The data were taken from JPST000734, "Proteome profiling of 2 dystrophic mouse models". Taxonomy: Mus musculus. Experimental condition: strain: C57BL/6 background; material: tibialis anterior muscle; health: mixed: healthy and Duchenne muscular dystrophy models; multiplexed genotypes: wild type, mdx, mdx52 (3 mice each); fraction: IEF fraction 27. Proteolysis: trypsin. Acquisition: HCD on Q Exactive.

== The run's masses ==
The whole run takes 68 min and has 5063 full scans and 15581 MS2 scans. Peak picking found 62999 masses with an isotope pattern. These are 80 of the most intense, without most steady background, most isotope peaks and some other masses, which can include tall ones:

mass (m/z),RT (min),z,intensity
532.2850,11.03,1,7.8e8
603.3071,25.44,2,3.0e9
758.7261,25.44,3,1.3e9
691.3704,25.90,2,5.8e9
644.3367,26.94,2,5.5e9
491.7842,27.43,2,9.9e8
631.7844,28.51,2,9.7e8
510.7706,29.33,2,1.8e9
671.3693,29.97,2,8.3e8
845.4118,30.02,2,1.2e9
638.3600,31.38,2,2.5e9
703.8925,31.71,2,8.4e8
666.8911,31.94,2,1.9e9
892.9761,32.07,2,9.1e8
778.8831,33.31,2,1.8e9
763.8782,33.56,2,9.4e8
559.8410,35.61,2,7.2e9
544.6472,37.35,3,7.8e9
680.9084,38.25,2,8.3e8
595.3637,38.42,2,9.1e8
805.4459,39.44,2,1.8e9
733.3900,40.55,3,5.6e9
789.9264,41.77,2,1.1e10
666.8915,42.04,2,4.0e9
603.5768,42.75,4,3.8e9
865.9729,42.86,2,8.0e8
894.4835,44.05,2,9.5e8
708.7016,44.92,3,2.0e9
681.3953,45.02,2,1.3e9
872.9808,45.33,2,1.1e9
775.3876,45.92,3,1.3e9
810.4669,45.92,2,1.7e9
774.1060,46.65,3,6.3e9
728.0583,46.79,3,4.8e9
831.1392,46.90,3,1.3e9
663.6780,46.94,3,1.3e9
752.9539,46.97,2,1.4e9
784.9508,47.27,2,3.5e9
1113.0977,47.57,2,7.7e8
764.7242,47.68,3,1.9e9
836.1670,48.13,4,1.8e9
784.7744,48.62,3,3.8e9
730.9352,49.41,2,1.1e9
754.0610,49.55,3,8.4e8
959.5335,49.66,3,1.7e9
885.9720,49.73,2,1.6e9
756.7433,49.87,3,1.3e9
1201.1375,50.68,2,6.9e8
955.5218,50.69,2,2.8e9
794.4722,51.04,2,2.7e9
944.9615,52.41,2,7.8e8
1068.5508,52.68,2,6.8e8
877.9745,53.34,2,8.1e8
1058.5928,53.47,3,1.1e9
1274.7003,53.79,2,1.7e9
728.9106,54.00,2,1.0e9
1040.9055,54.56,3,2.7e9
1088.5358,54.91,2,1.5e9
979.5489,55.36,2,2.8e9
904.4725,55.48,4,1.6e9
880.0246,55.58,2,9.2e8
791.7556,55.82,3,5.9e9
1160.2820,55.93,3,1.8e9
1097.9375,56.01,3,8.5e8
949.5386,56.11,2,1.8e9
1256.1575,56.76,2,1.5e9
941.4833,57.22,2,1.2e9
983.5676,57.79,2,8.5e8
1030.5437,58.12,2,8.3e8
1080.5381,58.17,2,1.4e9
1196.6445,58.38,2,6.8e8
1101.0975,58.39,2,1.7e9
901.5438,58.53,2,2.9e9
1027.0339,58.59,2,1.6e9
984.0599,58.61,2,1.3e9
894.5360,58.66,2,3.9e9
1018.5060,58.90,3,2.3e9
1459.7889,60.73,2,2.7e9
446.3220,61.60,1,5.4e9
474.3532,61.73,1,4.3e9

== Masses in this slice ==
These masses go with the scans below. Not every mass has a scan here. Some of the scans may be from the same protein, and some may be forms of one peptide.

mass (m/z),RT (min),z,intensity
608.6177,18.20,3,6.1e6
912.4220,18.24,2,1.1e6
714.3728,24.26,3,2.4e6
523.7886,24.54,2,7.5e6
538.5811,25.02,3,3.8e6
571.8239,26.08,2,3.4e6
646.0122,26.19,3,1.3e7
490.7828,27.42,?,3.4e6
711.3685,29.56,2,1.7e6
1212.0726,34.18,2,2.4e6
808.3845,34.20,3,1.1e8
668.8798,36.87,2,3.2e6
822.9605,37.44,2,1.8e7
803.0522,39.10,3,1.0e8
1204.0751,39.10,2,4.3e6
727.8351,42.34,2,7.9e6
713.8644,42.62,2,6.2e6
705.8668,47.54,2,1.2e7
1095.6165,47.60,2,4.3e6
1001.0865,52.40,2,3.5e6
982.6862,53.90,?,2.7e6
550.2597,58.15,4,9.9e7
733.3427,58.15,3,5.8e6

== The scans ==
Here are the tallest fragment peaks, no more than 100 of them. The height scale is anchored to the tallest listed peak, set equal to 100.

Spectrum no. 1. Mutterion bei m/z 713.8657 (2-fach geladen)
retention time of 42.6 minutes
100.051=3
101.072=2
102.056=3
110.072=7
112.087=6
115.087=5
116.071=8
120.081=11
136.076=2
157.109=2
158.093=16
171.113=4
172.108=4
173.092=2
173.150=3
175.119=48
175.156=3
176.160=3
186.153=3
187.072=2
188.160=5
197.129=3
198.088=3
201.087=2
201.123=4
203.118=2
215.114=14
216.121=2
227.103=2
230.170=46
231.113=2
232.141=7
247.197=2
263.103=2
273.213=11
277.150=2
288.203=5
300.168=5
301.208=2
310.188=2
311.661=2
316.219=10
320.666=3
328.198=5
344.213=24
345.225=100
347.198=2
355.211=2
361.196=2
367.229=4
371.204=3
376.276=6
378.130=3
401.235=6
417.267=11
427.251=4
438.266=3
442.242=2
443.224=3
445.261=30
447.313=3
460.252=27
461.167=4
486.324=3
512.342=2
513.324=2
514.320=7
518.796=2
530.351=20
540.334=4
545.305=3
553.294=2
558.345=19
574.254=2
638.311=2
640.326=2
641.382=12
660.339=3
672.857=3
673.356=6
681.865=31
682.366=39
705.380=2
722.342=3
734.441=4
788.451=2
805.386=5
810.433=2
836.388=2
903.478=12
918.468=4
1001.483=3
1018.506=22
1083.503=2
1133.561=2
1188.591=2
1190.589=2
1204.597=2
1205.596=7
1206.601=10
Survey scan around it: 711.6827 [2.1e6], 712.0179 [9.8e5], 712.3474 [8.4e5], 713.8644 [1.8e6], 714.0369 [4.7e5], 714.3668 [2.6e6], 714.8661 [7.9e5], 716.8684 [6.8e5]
Best candidate: [TMT6plex]-NTIM[Oxidation]FDDIGR
Estimated confidence: 0.99
Source protein: Ubiquitin-like domain-containing CTD phosphatase 1 (Ublcp1, Q8BGR9)
Fragment annotation: 112.087 imm R-NH3, 120.081 imm F, 157.109 y(1)-H2O, 158.093 y(1)-NH3, 171.113 internal IG, 175.119 y(1), 215.114 y(2)-NH3, 230.170 cleaved tag, 232.141 y(2), 263.103 internal FD, 316.219 a(1), 328.198 y(3)-NH3, 344.213 b(1), 345.225 y(3), 378.130 internal FDD, 417.267 a(2), 427.251 b(2)-H2O, 442.242 y(4)-H2O, 443.224 y(4)-NH3, 445.261 b(2), 460.252 y(4), 530.351 a(3), 540.334 b(3)-H2O, 558.345 b(3), 641.382 b(4)-CH4SO, 681.865 precursor-CH4SO++, 682.366 precursor-CH4SO++ M+1, 705.380 b(4), 722.342 y(6), 788.451 b(5)-CH4SO, 805.386 y(7)-CH4SO, 903.478 b(6)-CH4SO, 918.468 y(8)-CH4SO, 1018.506 b(7)-CH4SO

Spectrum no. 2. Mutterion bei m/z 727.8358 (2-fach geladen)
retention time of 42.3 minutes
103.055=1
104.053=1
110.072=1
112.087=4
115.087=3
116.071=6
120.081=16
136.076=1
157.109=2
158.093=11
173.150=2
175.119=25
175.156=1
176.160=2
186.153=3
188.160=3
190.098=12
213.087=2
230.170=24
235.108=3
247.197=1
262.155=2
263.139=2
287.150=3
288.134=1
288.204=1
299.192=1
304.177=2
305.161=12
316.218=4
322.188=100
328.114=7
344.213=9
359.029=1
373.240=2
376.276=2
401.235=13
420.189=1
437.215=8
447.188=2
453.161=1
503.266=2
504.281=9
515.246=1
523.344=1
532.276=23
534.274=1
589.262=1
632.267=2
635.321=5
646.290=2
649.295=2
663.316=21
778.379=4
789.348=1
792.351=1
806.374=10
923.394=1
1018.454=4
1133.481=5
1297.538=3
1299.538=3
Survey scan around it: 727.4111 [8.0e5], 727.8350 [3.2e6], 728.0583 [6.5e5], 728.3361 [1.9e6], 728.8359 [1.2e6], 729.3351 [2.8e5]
Best candidate: no peptide assigned

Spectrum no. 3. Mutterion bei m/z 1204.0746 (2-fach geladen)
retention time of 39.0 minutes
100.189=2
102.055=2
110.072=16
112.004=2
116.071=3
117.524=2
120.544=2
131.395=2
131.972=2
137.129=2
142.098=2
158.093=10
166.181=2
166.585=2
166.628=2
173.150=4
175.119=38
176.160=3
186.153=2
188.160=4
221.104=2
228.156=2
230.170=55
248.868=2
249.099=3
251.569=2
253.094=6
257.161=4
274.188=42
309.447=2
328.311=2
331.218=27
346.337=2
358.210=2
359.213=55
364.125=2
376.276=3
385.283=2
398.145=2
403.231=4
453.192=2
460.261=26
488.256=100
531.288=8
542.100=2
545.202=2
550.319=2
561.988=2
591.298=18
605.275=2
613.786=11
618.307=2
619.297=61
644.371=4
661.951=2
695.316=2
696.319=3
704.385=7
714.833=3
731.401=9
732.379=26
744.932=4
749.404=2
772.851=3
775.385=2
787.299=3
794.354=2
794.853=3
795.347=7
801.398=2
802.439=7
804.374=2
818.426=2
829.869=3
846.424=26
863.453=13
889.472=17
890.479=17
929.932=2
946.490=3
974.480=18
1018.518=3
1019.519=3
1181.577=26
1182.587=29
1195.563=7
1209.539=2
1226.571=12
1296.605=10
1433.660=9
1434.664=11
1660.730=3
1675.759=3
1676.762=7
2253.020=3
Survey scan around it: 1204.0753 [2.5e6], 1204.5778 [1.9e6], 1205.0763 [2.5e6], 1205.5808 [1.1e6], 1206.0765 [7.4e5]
Best candidate: [TMT6plex]-EEMLNQHDYESASLQEVR
Estimated confidence: 0.99
Source protein: Alpha-actinin-3 (Actn3, O88990)
Fragment annotation: 102.055 imm E, 110.072 imm H, 158.093 y(1)-NH3, 175.119 y(1), 230.170 cleaved tag, 253.094 internal HD, 257.161 y(2)-NH3, 274.188 y(2), 331.218 a(1), 359.213 b(1), 403.231 y(3), 460.261 a(2), 488.256 b(2), 531.288 y(4), 545.202 internal HDYE, 591.298 y(10)++, 619.297 b(3), 644.371 y(5), 695.316 b(9)++, 704.385 a(4), 731.401 y(6), 732.379 b(4), 772.851 y(13)-NH3++, 794.354 b(11)-H2O++, 794.853 b(11)-NH3++, 802.439 y(7), 818.426 a(5), 829.869 b(12)-H2O++, 846.424 b(5), 889.472 y(8), 890.479 y(8) M+1, 929.932 b(14)-H2O++, 946.490 a(6), 974.480 b(6), 1018.518 y(9), 1019.519 y(9) M+1, 1181.577 y(10), 1182.587 y(10) M+1, 1195.563 precursor-NH3++, 1209.539 b(8)-NH3, 1226.571 b(8), 1296.605 y(11), 1433.660 y(12), 1434.664 y(12) M+1, 1675.759 y(14), 1676.762 b(12)

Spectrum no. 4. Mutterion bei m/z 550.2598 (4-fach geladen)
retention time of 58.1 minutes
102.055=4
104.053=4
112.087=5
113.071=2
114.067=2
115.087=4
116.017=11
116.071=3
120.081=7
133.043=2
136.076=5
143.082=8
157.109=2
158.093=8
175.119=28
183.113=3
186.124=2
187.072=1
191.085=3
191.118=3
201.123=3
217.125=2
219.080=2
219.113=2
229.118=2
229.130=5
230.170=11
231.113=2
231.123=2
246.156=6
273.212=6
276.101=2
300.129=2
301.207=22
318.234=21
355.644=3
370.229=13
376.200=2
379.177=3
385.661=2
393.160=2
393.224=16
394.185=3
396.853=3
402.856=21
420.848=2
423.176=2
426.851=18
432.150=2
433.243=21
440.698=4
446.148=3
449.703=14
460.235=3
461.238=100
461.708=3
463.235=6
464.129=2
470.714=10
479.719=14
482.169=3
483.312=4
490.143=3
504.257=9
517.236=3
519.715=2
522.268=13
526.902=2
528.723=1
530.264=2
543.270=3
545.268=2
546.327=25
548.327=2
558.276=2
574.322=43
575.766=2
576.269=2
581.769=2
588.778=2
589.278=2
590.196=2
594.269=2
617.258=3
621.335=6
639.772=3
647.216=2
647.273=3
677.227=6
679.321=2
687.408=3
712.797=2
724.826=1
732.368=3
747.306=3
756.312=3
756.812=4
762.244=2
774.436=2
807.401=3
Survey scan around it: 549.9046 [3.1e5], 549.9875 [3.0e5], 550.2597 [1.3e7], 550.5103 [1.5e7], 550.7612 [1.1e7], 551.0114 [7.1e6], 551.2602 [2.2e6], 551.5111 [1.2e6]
Best candidate: [TMT6plex]-AC[Carbamidomethyl]LISMGYDLGEVEFAR plus a calcium ion in place of two protons (+37.947 Da), site not determined
Estimated confidence: 0.90
Source protein: Alpha-actinin-3 (Actn3, O88990)
Fragment annotation: 102.055 imm E, 104.053 imm M, 112.087 imm R-NH3, 120.081 imm F, 133.043 imm C(cam), 136.076 imm Y, 157.109 y(1)-H2O, 158.093 y(1)-NH3, 175.119 y(1), 183.113 internal IS-H2O, 187.072 internal GE, 191.085 internal SM-CO, 191.118 internal FA-CO, 201.123 internal IS, 219.080 internal SM, 219.113 internal FA, 229.118 internal EV, 229.130 y(2)-NH3, 230.170 cleaved tag, 246.156 y(2), 273.212 a(1), 276.101 internal SMG, 301.207 b(1), 376.200 y(3)-NH3, 393.224 y(3), 433.243 a(2), 461.238 b(2), 504.257 y(4)-H2O, 522.268 y(4), 528.723 y(9)-NH3++, 546.327 a(3), 574.322 b(3), 621.335 y(5), 647.273 y(11)++, 687.408 b(4), 712.797 y(12)++, 732.368 y(6)-H2O, 747.306 y(13)-H2O++, 756.312 y(13)++, 756.812 y(13)++ M+1, 774.436 b(5), 807.401 y(7)

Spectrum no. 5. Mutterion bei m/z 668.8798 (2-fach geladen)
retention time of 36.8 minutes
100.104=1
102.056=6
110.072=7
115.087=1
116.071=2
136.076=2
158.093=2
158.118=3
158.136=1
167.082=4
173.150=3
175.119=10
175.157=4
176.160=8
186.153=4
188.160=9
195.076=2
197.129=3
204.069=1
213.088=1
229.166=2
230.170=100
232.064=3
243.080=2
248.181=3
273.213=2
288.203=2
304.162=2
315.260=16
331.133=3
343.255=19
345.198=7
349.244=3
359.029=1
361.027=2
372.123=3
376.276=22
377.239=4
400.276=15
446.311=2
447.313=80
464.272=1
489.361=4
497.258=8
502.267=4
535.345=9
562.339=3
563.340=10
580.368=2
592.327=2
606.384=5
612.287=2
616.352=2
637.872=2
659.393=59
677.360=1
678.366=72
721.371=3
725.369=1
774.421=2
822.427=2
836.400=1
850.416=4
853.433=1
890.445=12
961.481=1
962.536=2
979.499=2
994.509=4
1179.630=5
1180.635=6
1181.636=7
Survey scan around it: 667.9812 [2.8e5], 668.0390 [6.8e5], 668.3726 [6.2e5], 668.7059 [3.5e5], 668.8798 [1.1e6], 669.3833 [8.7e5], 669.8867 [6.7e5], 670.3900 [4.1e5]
Best candidate: [TMT6plex]-LGYDPDAK[TMT6plex]
Estimated confidence: 0.99
Source protein: WD repeat-containing protein 46 (Wdr46, Q9Z0H1)
Fragment annotation: 136.076 imm Y, 213.088 internal DP, 230.170 cleaved tag, 315.260 a(1), 343.255 b(1), 376.276 y(1), 400.276 b(2), 447.313 y(2), 535.345 a(3), 562.339 y(3), 563.340 b(3), 659.393 y(4), 678.366 b(4), 774.421 y(5), 890.445 b(6), 961.481 b(7), 994.509 y(7)

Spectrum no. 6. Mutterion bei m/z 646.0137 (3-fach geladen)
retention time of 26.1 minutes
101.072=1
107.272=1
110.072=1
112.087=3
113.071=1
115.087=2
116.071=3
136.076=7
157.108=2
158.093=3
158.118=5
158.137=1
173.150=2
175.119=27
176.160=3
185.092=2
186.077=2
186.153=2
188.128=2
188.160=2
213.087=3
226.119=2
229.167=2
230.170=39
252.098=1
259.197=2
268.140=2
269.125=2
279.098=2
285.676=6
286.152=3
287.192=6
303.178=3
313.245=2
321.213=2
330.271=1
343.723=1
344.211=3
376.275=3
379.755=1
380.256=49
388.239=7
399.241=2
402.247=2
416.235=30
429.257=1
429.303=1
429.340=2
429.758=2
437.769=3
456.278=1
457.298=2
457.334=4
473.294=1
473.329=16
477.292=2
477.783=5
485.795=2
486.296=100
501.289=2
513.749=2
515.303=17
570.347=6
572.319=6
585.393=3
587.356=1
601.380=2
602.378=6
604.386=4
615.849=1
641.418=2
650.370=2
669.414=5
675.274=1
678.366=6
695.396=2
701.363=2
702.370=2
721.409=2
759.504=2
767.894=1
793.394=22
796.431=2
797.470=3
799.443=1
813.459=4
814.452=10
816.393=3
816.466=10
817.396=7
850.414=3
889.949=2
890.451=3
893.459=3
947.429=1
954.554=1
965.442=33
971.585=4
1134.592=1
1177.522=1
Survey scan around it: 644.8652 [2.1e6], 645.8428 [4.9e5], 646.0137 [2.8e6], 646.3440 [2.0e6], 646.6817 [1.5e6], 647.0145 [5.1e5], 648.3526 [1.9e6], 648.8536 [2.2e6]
Best candidate: [TMT6plex]-GEVYDGDPDK[TMT6plex]VQR
Estimated confidence: 0.99
Source protein: Mitochondrial import inner membrane translocase subunit TIM44 (Timm44, O35857)
Fragment annotation: 101.072 imm Q, 112.087 imm R-NH3, 136.076 imm Y, 157.108 y(1)-H2O, 158.093 y(1)-NH3, 175.119 y(1), 185.092 internal DP-CO, 213.087 internal DP, 230.170 cleaved tag, 259.197 a(1), 279.098 internal YD, 286.152 y(2)-NH3, 287.192 b(1), 303.178 y(2), 380.256 y(4)++, 388.239 a(2), 402.247 y(3), 416.235 b(2), 429.257 y(5)-NH3++, 429.340 internal K[TMT6plex]V-CO, 429.758 y(5)-NH3++ M+1, 437.769 y(5)++, 457.334 internal K[TMT6plex]V, 473.294 internal DK[TMT6plex], 477.292 y(6)-H2O++, 477.783 y(6)-NH3++, 486.296 y(6)++, 515.303 b(3), 570.347 internal PDK[TMT6plex], 572.319 y(8)++, 585.393 internal K[TMT6plex]VQ, 650.370 a(4), 669.414 internal PDK[TMT6plex]V, 678.366 b(4), 759.504 y(4), 767.894 b(10)++, 793.394 b(5), 797.470 internal PDK[TMT6plex]VQ, 850.414 b(6), 947.429 b(7)-H2O, 954.554 y(6)-NH3, 965.442 b(7), 971.585 y(6), 1177.522 b(9)

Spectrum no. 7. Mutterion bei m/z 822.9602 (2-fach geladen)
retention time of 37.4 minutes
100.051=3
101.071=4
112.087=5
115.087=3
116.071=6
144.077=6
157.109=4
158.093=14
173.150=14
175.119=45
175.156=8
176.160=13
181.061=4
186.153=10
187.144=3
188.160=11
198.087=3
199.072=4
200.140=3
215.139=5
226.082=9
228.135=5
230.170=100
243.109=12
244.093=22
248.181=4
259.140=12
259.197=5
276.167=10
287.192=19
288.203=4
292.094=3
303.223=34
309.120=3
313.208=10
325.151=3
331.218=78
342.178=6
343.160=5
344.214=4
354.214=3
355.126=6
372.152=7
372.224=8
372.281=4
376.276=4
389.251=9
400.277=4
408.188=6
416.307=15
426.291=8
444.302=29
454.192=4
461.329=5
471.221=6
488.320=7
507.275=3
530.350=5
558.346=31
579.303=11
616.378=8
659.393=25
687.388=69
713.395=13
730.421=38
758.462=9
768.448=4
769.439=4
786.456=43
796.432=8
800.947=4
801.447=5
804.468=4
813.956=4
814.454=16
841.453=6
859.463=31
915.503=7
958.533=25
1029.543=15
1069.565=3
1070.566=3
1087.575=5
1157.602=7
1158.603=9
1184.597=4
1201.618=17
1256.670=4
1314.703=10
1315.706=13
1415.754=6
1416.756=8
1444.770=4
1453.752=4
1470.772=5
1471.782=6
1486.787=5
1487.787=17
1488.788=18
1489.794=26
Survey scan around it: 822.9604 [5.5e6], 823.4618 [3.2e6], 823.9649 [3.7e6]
Best candidate: [TMT6plex]-TINEVENQVLTR
Estimated confidence: 0.99
Source protein: Alpha-actinin-3 (Actn3, O88990)
Fragment annotation: 101.071 imm Q, 112.087 imm R-NH3, 157.109 y(1)-H2O, 158.093 y(1)-NH3, 175.119 y(1), 187.144 internal LT-CO, 200.140 internal IN-CO, 215.139 internal LT, 226.082 internal NE-H2O, 228.135 internal IN, 230.170 cleaved tag, 243.109 internal NQ, 244.093 internal NE, 259.140 y(2)-NH3, 276.167 y(2), 303.223 a(1), 325.151 internal NEV-H2O, 331.218 b(1), 342.178 internal NQV, 343.160 internal NEV, 372.152 internal ENQ, 372.224 y(3)-NH3, 389.251 y(3), 416.307 a(2), 426.291 b(2)-H2O, 444.302 b(2), 471.221 internal VENQ, 488.320 y(4), 530.350 a(3), 558.346 b(3), 616.378 y(5), 659.393 a(4), 687.388 b(4), 713.395 y(6)-NH3, 730.421 y(6), 758.462 a(5), 768.448 b(5)-H2O, 786.456 b(5), 813.956 precursor-H2O++, 814.454 precursor-NH3++, 841.453 y(7)-H2O, 859.463 y(7), 915.503 b(6), 958.533 y(8), 1029.543 b(7), 1069.565 y(9)-H2O, 1070.566 y(9)-H2O M+1, 1087.575 y(9), 1157.602 b(8), 1158.603 b(8) M+1, 1184.597 y(10)-NH3, 1201.618 y(10), 1256.670 b(9), 1314.703 y(11), 1315.706 y(11) M+1

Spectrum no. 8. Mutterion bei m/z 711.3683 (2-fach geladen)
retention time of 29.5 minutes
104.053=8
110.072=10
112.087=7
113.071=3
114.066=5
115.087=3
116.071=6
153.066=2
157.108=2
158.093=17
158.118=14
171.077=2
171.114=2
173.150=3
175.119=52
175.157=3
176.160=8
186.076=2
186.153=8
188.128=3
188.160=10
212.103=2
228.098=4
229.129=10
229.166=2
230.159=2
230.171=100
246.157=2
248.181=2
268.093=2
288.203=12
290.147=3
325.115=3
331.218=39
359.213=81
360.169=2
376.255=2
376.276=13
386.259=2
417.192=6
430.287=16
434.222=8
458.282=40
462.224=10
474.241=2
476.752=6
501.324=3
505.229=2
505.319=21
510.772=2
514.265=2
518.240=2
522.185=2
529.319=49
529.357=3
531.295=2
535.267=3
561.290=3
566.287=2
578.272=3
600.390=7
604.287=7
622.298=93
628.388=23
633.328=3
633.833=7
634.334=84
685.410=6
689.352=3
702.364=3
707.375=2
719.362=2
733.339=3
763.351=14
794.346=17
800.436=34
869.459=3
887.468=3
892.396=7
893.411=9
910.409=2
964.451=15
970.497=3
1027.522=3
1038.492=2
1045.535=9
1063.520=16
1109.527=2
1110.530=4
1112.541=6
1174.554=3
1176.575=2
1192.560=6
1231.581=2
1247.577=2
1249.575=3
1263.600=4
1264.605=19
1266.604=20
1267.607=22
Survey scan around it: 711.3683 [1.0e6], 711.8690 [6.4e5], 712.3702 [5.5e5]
Best candidate: [TMT6plex]-EVAVGDSTGMAR
Estimated confidence: 0.99
Source protein: Lysyl oxidase homolog 1 (Loxl1, P97873)
Fragment annotation: 104.053 imm M, 112.087 imm R-NH3, 157.108 y(1)-H2O, 158.093 y(1)-NH3, 171.114 internal VA, 175.119 y(1), 229.129 y(2)-NH3, 230.171 cleaved tag, 246.157 y(2), 331.218 a(1), 359.213 b(1), 360.169 y(3)-NH3, 417.192 y(4)-NH3, 430.287 a(2), 434.222 y(4), 458.282 b(2), 501.324 a(3), 518.240 y(5)-NH3, 529.319 b(3), 535.267 y(5), 600.390 a(4), 604.287 y(6)-H2O, 622.298 y(6), 628.388 b(4), 685.410 b(5), 702.364 precursor-H2O++, 794.346 y(8), 800.436 b(6), 869.459 b(7)-H2O, 887.468 b(7), 893.411 y(9), 964.451 y(10), 970.497 b(8)-H2O, 1027.522 b(9)-H2O, 1045.535 b(9), 1063.520 y(11), 1176.575 b(10)

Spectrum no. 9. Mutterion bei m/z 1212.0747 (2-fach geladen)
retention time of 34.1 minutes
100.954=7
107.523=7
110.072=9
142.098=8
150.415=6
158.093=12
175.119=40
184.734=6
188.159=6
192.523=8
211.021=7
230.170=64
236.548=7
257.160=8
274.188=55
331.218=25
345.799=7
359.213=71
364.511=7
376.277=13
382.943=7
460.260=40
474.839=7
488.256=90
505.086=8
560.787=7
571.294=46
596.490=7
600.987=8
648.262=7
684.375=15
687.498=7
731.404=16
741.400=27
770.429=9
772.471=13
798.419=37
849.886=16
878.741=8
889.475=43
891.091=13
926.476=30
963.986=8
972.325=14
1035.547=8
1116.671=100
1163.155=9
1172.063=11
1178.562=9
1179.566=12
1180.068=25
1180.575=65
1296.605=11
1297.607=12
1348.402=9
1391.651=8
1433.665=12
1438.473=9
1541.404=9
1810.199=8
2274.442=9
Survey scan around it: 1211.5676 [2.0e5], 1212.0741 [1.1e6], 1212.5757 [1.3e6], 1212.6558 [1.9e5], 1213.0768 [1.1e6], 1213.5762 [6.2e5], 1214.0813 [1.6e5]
Relative to scan 3, this peptide measures about 16.00 Da heavier. The peaks in common include scan 3's b(1), b(2), y(1), y(2), y(6), y(8), y(11) and y(12).
Best candidate: [TMT6plex]-EEM[Oxidation]LNQHDYESASLQEVR
Estimated confidence: 0.90
Source protein: Alpha-actinin-3 (Actn3, O88990)
Fragment annotation: 110.072 imm H, 158.093 y(1)-NH3, 175.119 y(1), 230.170 cleaved tag, 257.160 y(2)-NH3, 274.188 y(2), 331.218 a(1), 359.213 b(1), 460.260 a(2), 488.256 b(2), 571.294 b(3)-CH4SO, 684.375 b(4)-CH4SO, 731.404 y(6), 798.419 b(5)-CH4SO, 889.475 y(8), 926.476 b(6)-CH4SO, 1178.562 b(8)-CH4SO, 1179.566 b(8)-CH4SO M+1, 1180.068 precursor-CH4SO++, 1180.575 precursor-CH4SO++ M+1, 1296.605 y(11), 1297.607 y(11) M+1, 1433.665 y(12)

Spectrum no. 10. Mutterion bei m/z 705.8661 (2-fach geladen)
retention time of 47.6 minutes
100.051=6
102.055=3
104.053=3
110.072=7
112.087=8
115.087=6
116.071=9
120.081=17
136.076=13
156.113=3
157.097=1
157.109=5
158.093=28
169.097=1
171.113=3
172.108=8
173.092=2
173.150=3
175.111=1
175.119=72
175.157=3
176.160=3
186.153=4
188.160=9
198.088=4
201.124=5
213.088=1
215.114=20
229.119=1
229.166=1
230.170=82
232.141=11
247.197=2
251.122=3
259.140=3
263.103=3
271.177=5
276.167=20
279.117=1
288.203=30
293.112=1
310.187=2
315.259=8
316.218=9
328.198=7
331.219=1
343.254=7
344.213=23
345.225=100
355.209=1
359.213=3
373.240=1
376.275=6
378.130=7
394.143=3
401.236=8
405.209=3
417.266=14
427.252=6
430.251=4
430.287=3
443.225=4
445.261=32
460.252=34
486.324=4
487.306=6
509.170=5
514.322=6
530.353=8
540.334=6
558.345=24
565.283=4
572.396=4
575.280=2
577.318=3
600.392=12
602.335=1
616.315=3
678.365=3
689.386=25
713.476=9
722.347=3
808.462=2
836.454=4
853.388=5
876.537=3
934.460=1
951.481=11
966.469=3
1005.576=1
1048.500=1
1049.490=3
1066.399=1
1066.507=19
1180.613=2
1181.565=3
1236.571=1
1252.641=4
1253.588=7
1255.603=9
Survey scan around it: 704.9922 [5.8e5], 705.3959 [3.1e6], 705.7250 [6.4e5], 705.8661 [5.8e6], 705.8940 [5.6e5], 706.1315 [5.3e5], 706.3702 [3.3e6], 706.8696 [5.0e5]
Relative to scan 1, this peptide measures about 16.00 Da lighter. Recurring here: that scan's b(1), b(2), b(3), y(1), y(2), y(3), y(4) and y(6). Moved by the same mass: that scan's b(4) to 689.386.
Best candidate: [TMT6plex]-NTIMFDDIGR
Estimated confidence: 0.99
Source protein: Ubiquitin-like domain-containing CTD phosphatase 1 (Ublcp1, Q8BGR9)
Fragment annotation: 104.053 imm M, 112.087 imm R-NH3, 120.081 imm F, 157.109 y(1)-H2O, 158.093 y(1)-NH3, 171.113 internal IG, 175.119 y(1), 201.124 internal DI-CO, 215.114 y(2)-NH3, 229.119 internal DI, 230.170 cleaved tag, 232.141 y(2), 251.122 internal MF-CO, 263.103 internal FD, 279.117 internal MF, 316.218 a(1), 328.198 y(3)-NH3, 344.213 b(1), 345.225 y(3), 378.130 internal FDD, 394.143 internal MFD, 417.266 a(2), 427.252 b(2)-H2O, 443.225 y(4)-NH3, 445.261 b(2), 460.252 y(4), 509.170 internal MFDD, 530.353 a(3), 540.334 b(3)-H2O, 558.345 b(3), 575.280 y(5), 689.386 b(4), 722.347 y(6), 808.462 a(5), 836.454 b(5), 853.388 y(7), 934.460 b(6)-NH3, 951.481 b(6), 966.469 y(8), 1048.500 b(7)-H2O, 1049.490 b(7)-NH3, 1066.507 b(7)
Probably mixed in: [TMT6plex]-ISGLIYEETR, 2+, precursor 705.40. Ions: 276.167 y(2), 405.209 y(3), 430.287 b(2), 487.306 b(3), 600.392 b(4), 713.476 b(5), 876.537 b(6)

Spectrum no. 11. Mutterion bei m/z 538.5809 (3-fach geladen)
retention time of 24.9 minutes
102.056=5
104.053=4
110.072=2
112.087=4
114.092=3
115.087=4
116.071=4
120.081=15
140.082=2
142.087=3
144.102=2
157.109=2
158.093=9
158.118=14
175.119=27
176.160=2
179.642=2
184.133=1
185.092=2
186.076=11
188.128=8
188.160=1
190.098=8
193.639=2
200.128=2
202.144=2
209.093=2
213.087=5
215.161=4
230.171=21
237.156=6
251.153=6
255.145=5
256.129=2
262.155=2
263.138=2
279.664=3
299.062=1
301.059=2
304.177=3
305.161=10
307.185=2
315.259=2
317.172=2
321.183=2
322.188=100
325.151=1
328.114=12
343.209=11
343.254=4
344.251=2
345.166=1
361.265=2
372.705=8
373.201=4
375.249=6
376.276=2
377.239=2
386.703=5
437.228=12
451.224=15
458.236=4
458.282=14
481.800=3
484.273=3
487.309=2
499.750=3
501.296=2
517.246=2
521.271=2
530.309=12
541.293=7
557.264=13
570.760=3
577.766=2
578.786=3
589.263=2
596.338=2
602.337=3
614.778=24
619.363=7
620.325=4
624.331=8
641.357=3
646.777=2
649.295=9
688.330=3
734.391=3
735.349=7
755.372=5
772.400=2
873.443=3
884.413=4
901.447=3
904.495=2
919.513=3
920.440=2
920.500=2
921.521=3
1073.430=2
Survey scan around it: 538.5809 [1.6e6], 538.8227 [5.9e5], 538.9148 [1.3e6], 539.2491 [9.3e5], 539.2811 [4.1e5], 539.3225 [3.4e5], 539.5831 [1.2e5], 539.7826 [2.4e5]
Best candidate: [TMT6plex]-RN[Deamidated]GM[Oxidation]MEPDDFR
Estimated confidence: 0.75
Next best: [TMT6plex]-RN[Deamidated]GMM[Oxidation]EPDDFR, probability 0.25
The fragments leave the site open.
Source protein: Alpha-actinin-3 (Actn3, O88990)
Fragment annotation (first sequence): 102.056 imm E, 104.053 imm M, 112.087 imm R-NH3, 120.081 imm F, 157.109 y(1)-H2O, 158.093 y(1)-NH3, 175.119 y(1), 193.639 b(1)++, 230.171 cleaved tag, 251.153 b(2)++, 279.664 b(3)++, 304.177 y(2)-H2O, 305.161 y(2)-NH3, 322.188 y(2), 325.151 y(5)++, 328.114 internal PDD, 484.273 b(2)-NH3, 501.296 b(2), 517.246 precursor-CH4SO+++, 541.293 b(3)-NH3, 589.263 b(8)++, 641.357 b(4)-CH4SO, 646.777 b(9)++, 649.295 y(5), 688.330 b(4)-NH3, 772.400 b(5)-CH4SO, 901.447 b(6)-CH4SO

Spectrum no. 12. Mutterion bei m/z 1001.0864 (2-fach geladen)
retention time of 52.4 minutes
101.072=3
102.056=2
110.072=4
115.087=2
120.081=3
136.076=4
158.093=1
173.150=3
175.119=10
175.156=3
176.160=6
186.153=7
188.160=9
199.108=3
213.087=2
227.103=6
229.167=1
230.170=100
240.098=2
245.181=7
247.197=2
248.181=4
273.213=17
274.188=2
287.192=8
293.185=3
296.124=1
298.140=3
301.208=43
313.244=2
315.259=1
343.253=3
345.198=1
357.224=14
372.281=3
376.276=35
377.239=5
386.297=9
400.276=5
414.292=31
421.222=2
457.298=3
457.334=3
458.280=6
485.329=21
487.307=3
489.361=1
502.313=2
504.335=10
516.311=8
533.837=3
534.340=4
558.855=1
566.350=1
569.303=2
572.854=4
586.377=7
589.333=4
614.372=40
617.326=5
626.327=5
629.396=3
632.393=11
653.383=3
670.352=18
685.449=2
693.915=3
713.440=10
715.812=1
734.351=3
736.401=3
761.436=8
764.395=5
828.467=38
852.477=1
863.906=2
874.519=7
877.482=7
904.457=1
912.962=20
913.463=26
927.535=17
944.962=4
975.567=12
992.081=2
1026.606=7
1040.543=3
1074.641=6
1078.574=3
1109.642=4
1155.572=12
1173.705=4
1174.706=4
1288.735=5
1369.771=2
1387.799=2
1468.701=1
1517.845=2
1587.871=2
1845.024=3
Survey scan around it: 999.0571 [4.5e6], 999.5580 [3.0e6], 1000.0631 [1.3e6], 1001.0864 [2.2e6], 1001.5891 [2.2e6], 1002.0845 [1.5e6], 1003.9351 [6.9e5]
Best candidate: [TMT6plex]-ALAEVDVVTLEQQK[TMT6plex]
Estimated confidence: 0.99
Source protein: WD repeat-containing protein 46 (Wdr46, Q9Z0H1)
Fragment annotation: 101.072 imm Q, 102.056 imm E, 230.170 cleaved tag, 273.213 a(1), 301.208 b(1), 376.276 y(1), 386.297 a(2), 414.292 b(2), 457.334 a(3), 485.329 b(3), 487.307 y(2)-NH3, 504.335 y(2), 586.377 a(4), 614.372 b(4), 632.393 y(3), 685.449 a(5), 713.440 b(5), 761.436 y(4), 828.467 b(6), 874.519 y(5), 927.535 b(7), 975.567 y(6), 992.081 precursor-H2O++, 1026.606 b(8), 1074.641 y(7), 1109.642 b(9)-H2O, 1173.705 y(8), 1174.706 y(8) M+1, 1288.735 y(9), 1369.771 b(11), 1387.799 y(10), 1587.871 y(12)

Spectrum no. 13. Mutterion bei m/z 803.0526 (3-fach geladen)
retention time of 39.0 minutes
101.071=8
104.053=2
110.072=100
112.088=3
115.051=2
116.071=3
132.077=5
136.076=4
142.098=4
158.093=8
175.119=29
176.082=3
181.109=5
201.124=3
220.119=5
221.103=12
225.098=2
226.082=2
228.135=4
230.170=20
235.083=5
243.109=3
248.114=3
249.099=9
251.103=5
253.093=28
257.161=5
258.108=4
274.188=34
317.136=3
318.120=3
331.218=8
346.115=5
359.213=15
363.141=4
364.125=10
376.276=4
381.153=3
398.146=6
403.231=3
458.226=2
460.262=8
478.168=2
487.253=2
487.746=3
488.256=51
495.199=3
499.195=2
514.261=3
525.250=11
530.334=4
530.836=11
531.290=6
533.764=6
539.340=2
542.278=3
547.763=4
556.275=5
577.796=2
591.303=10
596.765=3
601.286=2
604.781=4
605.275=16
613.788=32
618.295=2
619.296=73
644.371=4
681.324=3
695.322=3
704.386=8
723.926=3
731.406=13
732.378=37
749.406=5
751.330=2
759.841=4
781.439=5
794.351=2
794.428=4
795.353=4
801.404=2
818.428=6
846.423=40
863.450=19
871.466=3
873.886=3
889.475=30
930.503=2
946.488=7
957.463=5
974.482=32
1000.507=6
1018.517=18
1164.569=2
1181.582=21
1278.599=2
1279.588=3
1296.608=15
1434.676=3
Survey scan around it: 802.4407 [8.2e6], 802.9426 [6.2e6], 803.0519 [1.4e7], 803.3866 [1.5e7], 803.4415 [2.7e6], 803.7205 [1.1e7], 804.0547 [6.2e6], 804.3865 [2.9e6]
The same neutral mass as scan 3, at another charge and at about the same time. Recurring here: scan 3's y(3), y(4), y(5), y(6), y(8), y(9), y(10) and y(11).
Best candidate: [TMT6plex]-EEMLNQHDYESASLQEVR
Estimated confidence: 0.98
Source protein: Alpha-actinin-3 (Actn3, O88990)
Fragment annotation: 101.071 imm Q, 104.053 imm M, 110.072 imm H, 112.088 imm R-NH3, 136.076 imm Y, 158.093 y(1)-NH3, 175.119 y(1), 201.124 internal SL, 225.098 internal HD-CO, 228.135 internal LN, 230.170 cleaved tag, 243.109 internal NQ, 253.093 internal HD, 257.161 y(2)-NH3, 258.108 internal QE, 274.188 y(2), 331.218 a(1), 359.213 b(1), 381.153 internal QHD, 403.231 y(3), 458.226 internal SLQE, 460.262 a(2), 488.256 b(2), 495.199 internal NQHD, 514.261 y(4)-NH3, 531.290 y(4), 547.763 b(7)-NH3++, 556.275 b(7)++, 601.286 b(3)-H2O, 604.781 b(8)-H2O++, 605.275 b(8)-NH3++, 613.788 b(8)++, 619.296 b(3), 644.371 y(5), 695.322 b(9)++, 704.386 a(4), 731.406 y(6), 732.378 b(4), 751.330 b(10)-NH3++, 759.841 b(10)++, 794.351 b(11)-H2O++, 818.428 a(5), 846.423 b(5), 871.466 y(8)-H2O, 873.886 b(13)-NH3++, 889.475 y(8), 946.488 a(6), 957.463 b(6)-NH3, 974.482 b(6), 1000.507 y(9)-H2O, 1018.517 y(9), 1181.582 y(10), 1278.599 y(11)-H2O, 1279.588 y(11)-NH3, 1296.608 y(11)

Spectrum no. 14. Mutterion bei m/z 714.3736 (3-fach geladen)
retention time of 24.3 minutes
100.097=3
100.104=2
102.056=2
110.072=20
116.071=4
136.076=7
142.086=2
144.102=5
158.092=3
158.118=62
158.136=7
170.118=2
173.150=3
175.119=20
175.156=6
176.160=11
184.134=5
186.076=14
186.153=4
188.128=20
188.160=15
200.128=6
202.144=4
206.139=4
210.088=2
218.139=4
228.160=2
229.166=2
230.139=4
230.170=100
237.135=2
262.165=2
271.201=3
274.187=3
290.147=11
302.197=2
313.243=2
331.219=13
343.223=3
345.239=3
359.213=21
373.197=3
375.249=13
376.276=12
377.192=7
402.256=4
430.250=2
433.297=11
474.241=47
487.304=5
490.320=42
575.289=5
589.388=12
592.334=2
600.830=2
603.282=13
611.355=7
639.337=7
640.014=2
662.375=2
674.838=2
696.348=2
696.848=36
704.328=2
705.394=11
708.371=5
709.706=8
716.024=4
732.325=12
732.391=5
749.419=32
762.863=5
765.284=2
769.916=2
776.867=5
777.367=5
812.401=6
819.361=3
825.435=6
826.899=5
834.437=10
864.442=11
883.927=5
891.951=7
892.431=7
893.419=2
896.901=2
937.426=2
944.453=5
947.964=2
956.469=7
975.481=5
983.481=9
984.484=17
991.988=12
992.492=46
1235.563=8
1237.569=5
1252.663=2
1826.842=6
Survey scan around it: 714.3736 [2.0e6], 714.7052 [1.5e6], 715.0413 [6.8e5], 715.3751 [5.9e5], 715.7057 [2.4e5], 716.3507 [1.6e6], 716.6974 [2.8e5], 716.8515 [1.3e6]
Best candidate: [TMT6plex]-EDEESTK[TMT6plex]DC[Carbamidomethyl]VGGK[TMT6plex]
Estimated confidence: 0.99
Source protein: E3 ubiquitin-protein ligase TRIP12 (Trip12, G5E870)
Fragment annotation: 102.056 imm E, 230.170 cleaved tag, 331.219 a(1), 359.213 b(1), 376.276 y(1), 433.297 y(2), 474.241 b(2), 490.320 y(3), 575.289 a(3), 589.388 y(4), 603.282 b(3), 611.355 y(7)++, 639.337 b(7)++, 696.848 b(8)++, 704.328 a(4), 705.394 y(9)++, 708.371 precursor-H2O+++, 732.325 b(4), 732.391 y(5)-NH3, 749.419 y(5), 769.916 y(10)++, 776.867 b(9)++, 777.367 b(9)++ M+1, 819.361 b(5), 825.435 y(11)-H2O++, 834.437 y(11)++, 864.442 y(6), 891.951 y(12)++

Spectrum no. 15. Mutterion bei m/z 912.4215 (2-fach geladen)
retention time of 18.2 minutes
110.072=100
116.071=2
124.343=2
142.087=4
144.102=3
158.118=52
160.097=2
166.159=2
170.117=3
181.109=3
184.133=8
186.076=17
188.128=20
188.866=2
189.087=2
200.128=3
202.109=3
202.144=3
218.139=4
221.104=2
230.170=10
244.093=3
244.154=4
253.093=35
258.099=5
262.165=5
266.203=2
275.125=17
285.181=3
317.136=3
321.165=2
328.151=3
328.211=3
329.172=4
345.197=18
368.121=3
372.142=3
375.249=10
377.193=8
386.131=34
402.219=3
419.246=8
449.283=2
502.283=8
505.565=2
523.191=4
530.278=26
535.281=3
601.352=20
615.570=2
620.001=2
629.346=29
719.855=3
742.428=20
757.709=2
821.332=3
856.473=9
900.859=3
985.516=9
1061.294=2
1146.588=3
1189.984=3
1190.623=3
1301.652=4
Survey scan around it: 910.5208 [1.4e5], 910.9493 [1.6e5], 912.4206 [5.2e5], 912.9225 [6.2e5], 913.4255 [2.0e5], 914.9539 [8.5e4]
Best candidate: [TMT6plex]-DGQVINETSQHHDD
Estimated confidence: 0.99
Source protein: Vimentin (Vim, P20152)
Fragment annotation: 110.072 imm H, 189.087 internal TS, 230.170 cleaved tag, 244.093 internal NE, 253.093 internal HD, 275.125 internal HH, 345.197 b(1), 368.121 y(3)-H2O, 386.131 y(3), 402.219 b(2), 502.283 a(3), 523.191 y(4), 530.278 b(3), 601.352 a(4), 629.346 b(4), 719.855 b(11)++, 742.428 b(5), 856.473 b(6), 985.516 b(7), 1301.652 b(10)

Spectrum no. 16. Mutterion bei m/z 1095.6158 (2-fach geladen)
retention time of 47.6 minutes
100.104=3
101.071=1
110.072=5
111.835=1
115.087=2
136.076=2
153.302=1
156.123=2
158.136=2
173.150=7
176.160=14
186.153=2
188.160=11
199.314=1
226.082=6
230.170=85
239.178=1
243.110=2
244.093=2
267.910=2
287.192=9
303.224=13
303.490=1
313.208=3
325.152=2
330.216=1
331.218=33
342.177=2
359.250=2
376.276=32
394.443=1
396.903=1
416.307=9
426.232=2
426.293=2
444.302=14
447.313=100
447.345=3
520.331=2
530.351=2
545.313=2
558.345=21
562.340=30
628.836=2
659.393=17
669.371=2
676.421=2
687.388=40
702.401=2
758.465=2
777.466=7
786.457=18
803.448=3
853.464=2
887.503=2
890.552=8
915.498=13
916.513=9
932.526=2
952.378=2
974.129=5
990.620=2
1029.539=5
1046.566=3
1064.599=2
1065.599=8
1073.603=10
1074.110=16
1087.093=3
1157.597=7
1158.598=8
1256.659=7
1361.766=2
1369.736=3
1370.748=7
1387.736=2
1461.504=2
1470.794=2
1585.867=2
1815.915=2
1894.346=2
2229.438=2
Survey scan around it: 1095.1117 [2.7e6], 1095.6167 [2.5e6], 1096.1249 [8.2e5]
Best candidate: [TMT6plex]-TINEVENQVLTRDAK[TMT6plex] isolated at M+2
Estimated confidence: 0.85
Next best: [TMT6plex]-TINEVENQ[Deamidated]VLTRDAK[TMT6plex] isolated at M+1, probability 0.05
Either deamidation, or the instrument picked a heavier isotope.
Source protein: Alpha-actinin-3 (Actn3, O88990)
Fragment annotation (first sequence): 101.071 imm Q, 226.082 internal NE-H2O, 230.170 cleaved tag, 243.110 internal NQ, 244.093 internal NE, 303.224 a(1), 331.218 b(1), 342.177 internal NQV, 359.250 y(1)-NH3, 376.276 y(1), 416.307 a(2), 426.293 b(2)-H2O, 444.302 b(2), 447.313 y(2), 530.351 a(3), 545.313 y(3)-NH3, 558.345 b(3), 562.340 y(3), 659.393 a(4), 669.371 b(4)-H2O, 687.388 b(4), 758.465 a(5), 786.457 b(5), 887.503 a(6), 915.498 b(6), 1029.539 b(7), 1157.597 b(8), 1158.598 b(8) M+1, 1256.659 b(9), 1470.794 b(11)

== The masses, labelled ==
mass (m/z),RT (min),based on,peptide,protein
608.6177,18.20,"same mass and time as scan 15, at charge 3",[TMT6plex]-DGQVINETSQHHDD,Vim
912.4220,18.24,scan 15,[TMT6plex]-DGQVINETSQHHDD,Vim
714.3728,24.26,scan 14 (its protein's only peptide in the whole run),[TMT6plex]-EDEESTK[TMT6plex]DC[Carbamidomethyl]VGGK[TMT6plex],Trip12 (rests on one peptide)
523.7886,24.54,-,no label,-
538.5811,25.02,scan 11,[TMT6plex]-RN[Deamidated]GM[Oxidation]MEPDDFR (site uncertain),Actn3
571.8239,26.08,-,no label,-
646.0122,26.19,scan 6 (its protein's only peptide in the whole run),[TMT6plex]-GEVYDGDPDK[TMT6plex]VQR,Timm44 (rests on one peptide)
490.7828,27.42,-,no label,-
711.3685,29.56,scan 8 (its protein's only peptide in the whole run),[TMT6plex]-EVAVGDSTGMAR,Loxl1 (rests on one peptide)
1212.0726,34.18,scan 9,[TMT6plex]-EEM[Oxidation]LNQHDYESASLQEVR,Actn3
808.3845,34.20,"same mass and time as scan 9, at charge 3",[TMT6plex]-EEM[Oxidation]LNQHDYESASLQEVR,Actn3
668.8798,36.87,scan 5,[TMT6plex]-LGYDPDAK[TMT6plex],Wdr46
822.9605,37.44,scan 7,[TMT6plex]-TINEVENQVLTR,Actn3
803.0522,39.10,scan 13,[TMT6plex]-EEMLNQHDYESASLQEVR,Actn3
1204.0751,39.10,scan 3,[TMT6plex]-EEMLNQHDYESASLQEVR,Actn3
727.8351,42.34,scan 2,no label,-
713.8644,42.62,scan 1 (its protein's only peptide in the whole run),[TMT6plex]-NTIM[Oxidation]FDDIGR,Ublcp1 (rests on one peptide)
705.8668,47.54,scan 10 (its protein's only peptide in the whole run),[TMT6plex]-NTIMFDDIGR,Ublcp1 (rests on one peptide)
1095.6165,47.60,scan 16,[TMT6plex]-TINEVENQVLTRDAK[TMT6plex] isolated at M+2,Actn3
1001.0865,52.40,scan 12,[TMT6plex]-ALAEVDVVTLEQQK[TMT6plex],Wdr46
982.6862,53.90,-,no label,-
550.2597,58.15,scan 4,"[TMT6plex]-AC[Carbamidomethyl]LISMGYDLGEVEFAR, carrying a calcium ion in place of two protons (+37.947 Da) at an undetermined site",Actn3
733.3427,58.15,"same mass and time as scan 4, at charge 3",[TMT6plex]-AC[Carbamidomethyl]LISMGYDLGEVEFAR + a calcium ion in place of two protons (+37.947 Da) (site open),Actn3

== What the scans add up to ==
- Scans 3, 4, 7, 9, 11, 13 and 16: 5 peptides of Alpha-actinin-3 (Actn3, O88990). These scans cover residues 427-444, 740-754 and 775-802 of its 900 residues.
- Scans 5 and 12: 2 peptides of WD repeat-containing protein 46 (Wdr46, Q9Z0H1). These scans cover residues 519-532 and 539-546 of its 622 residues.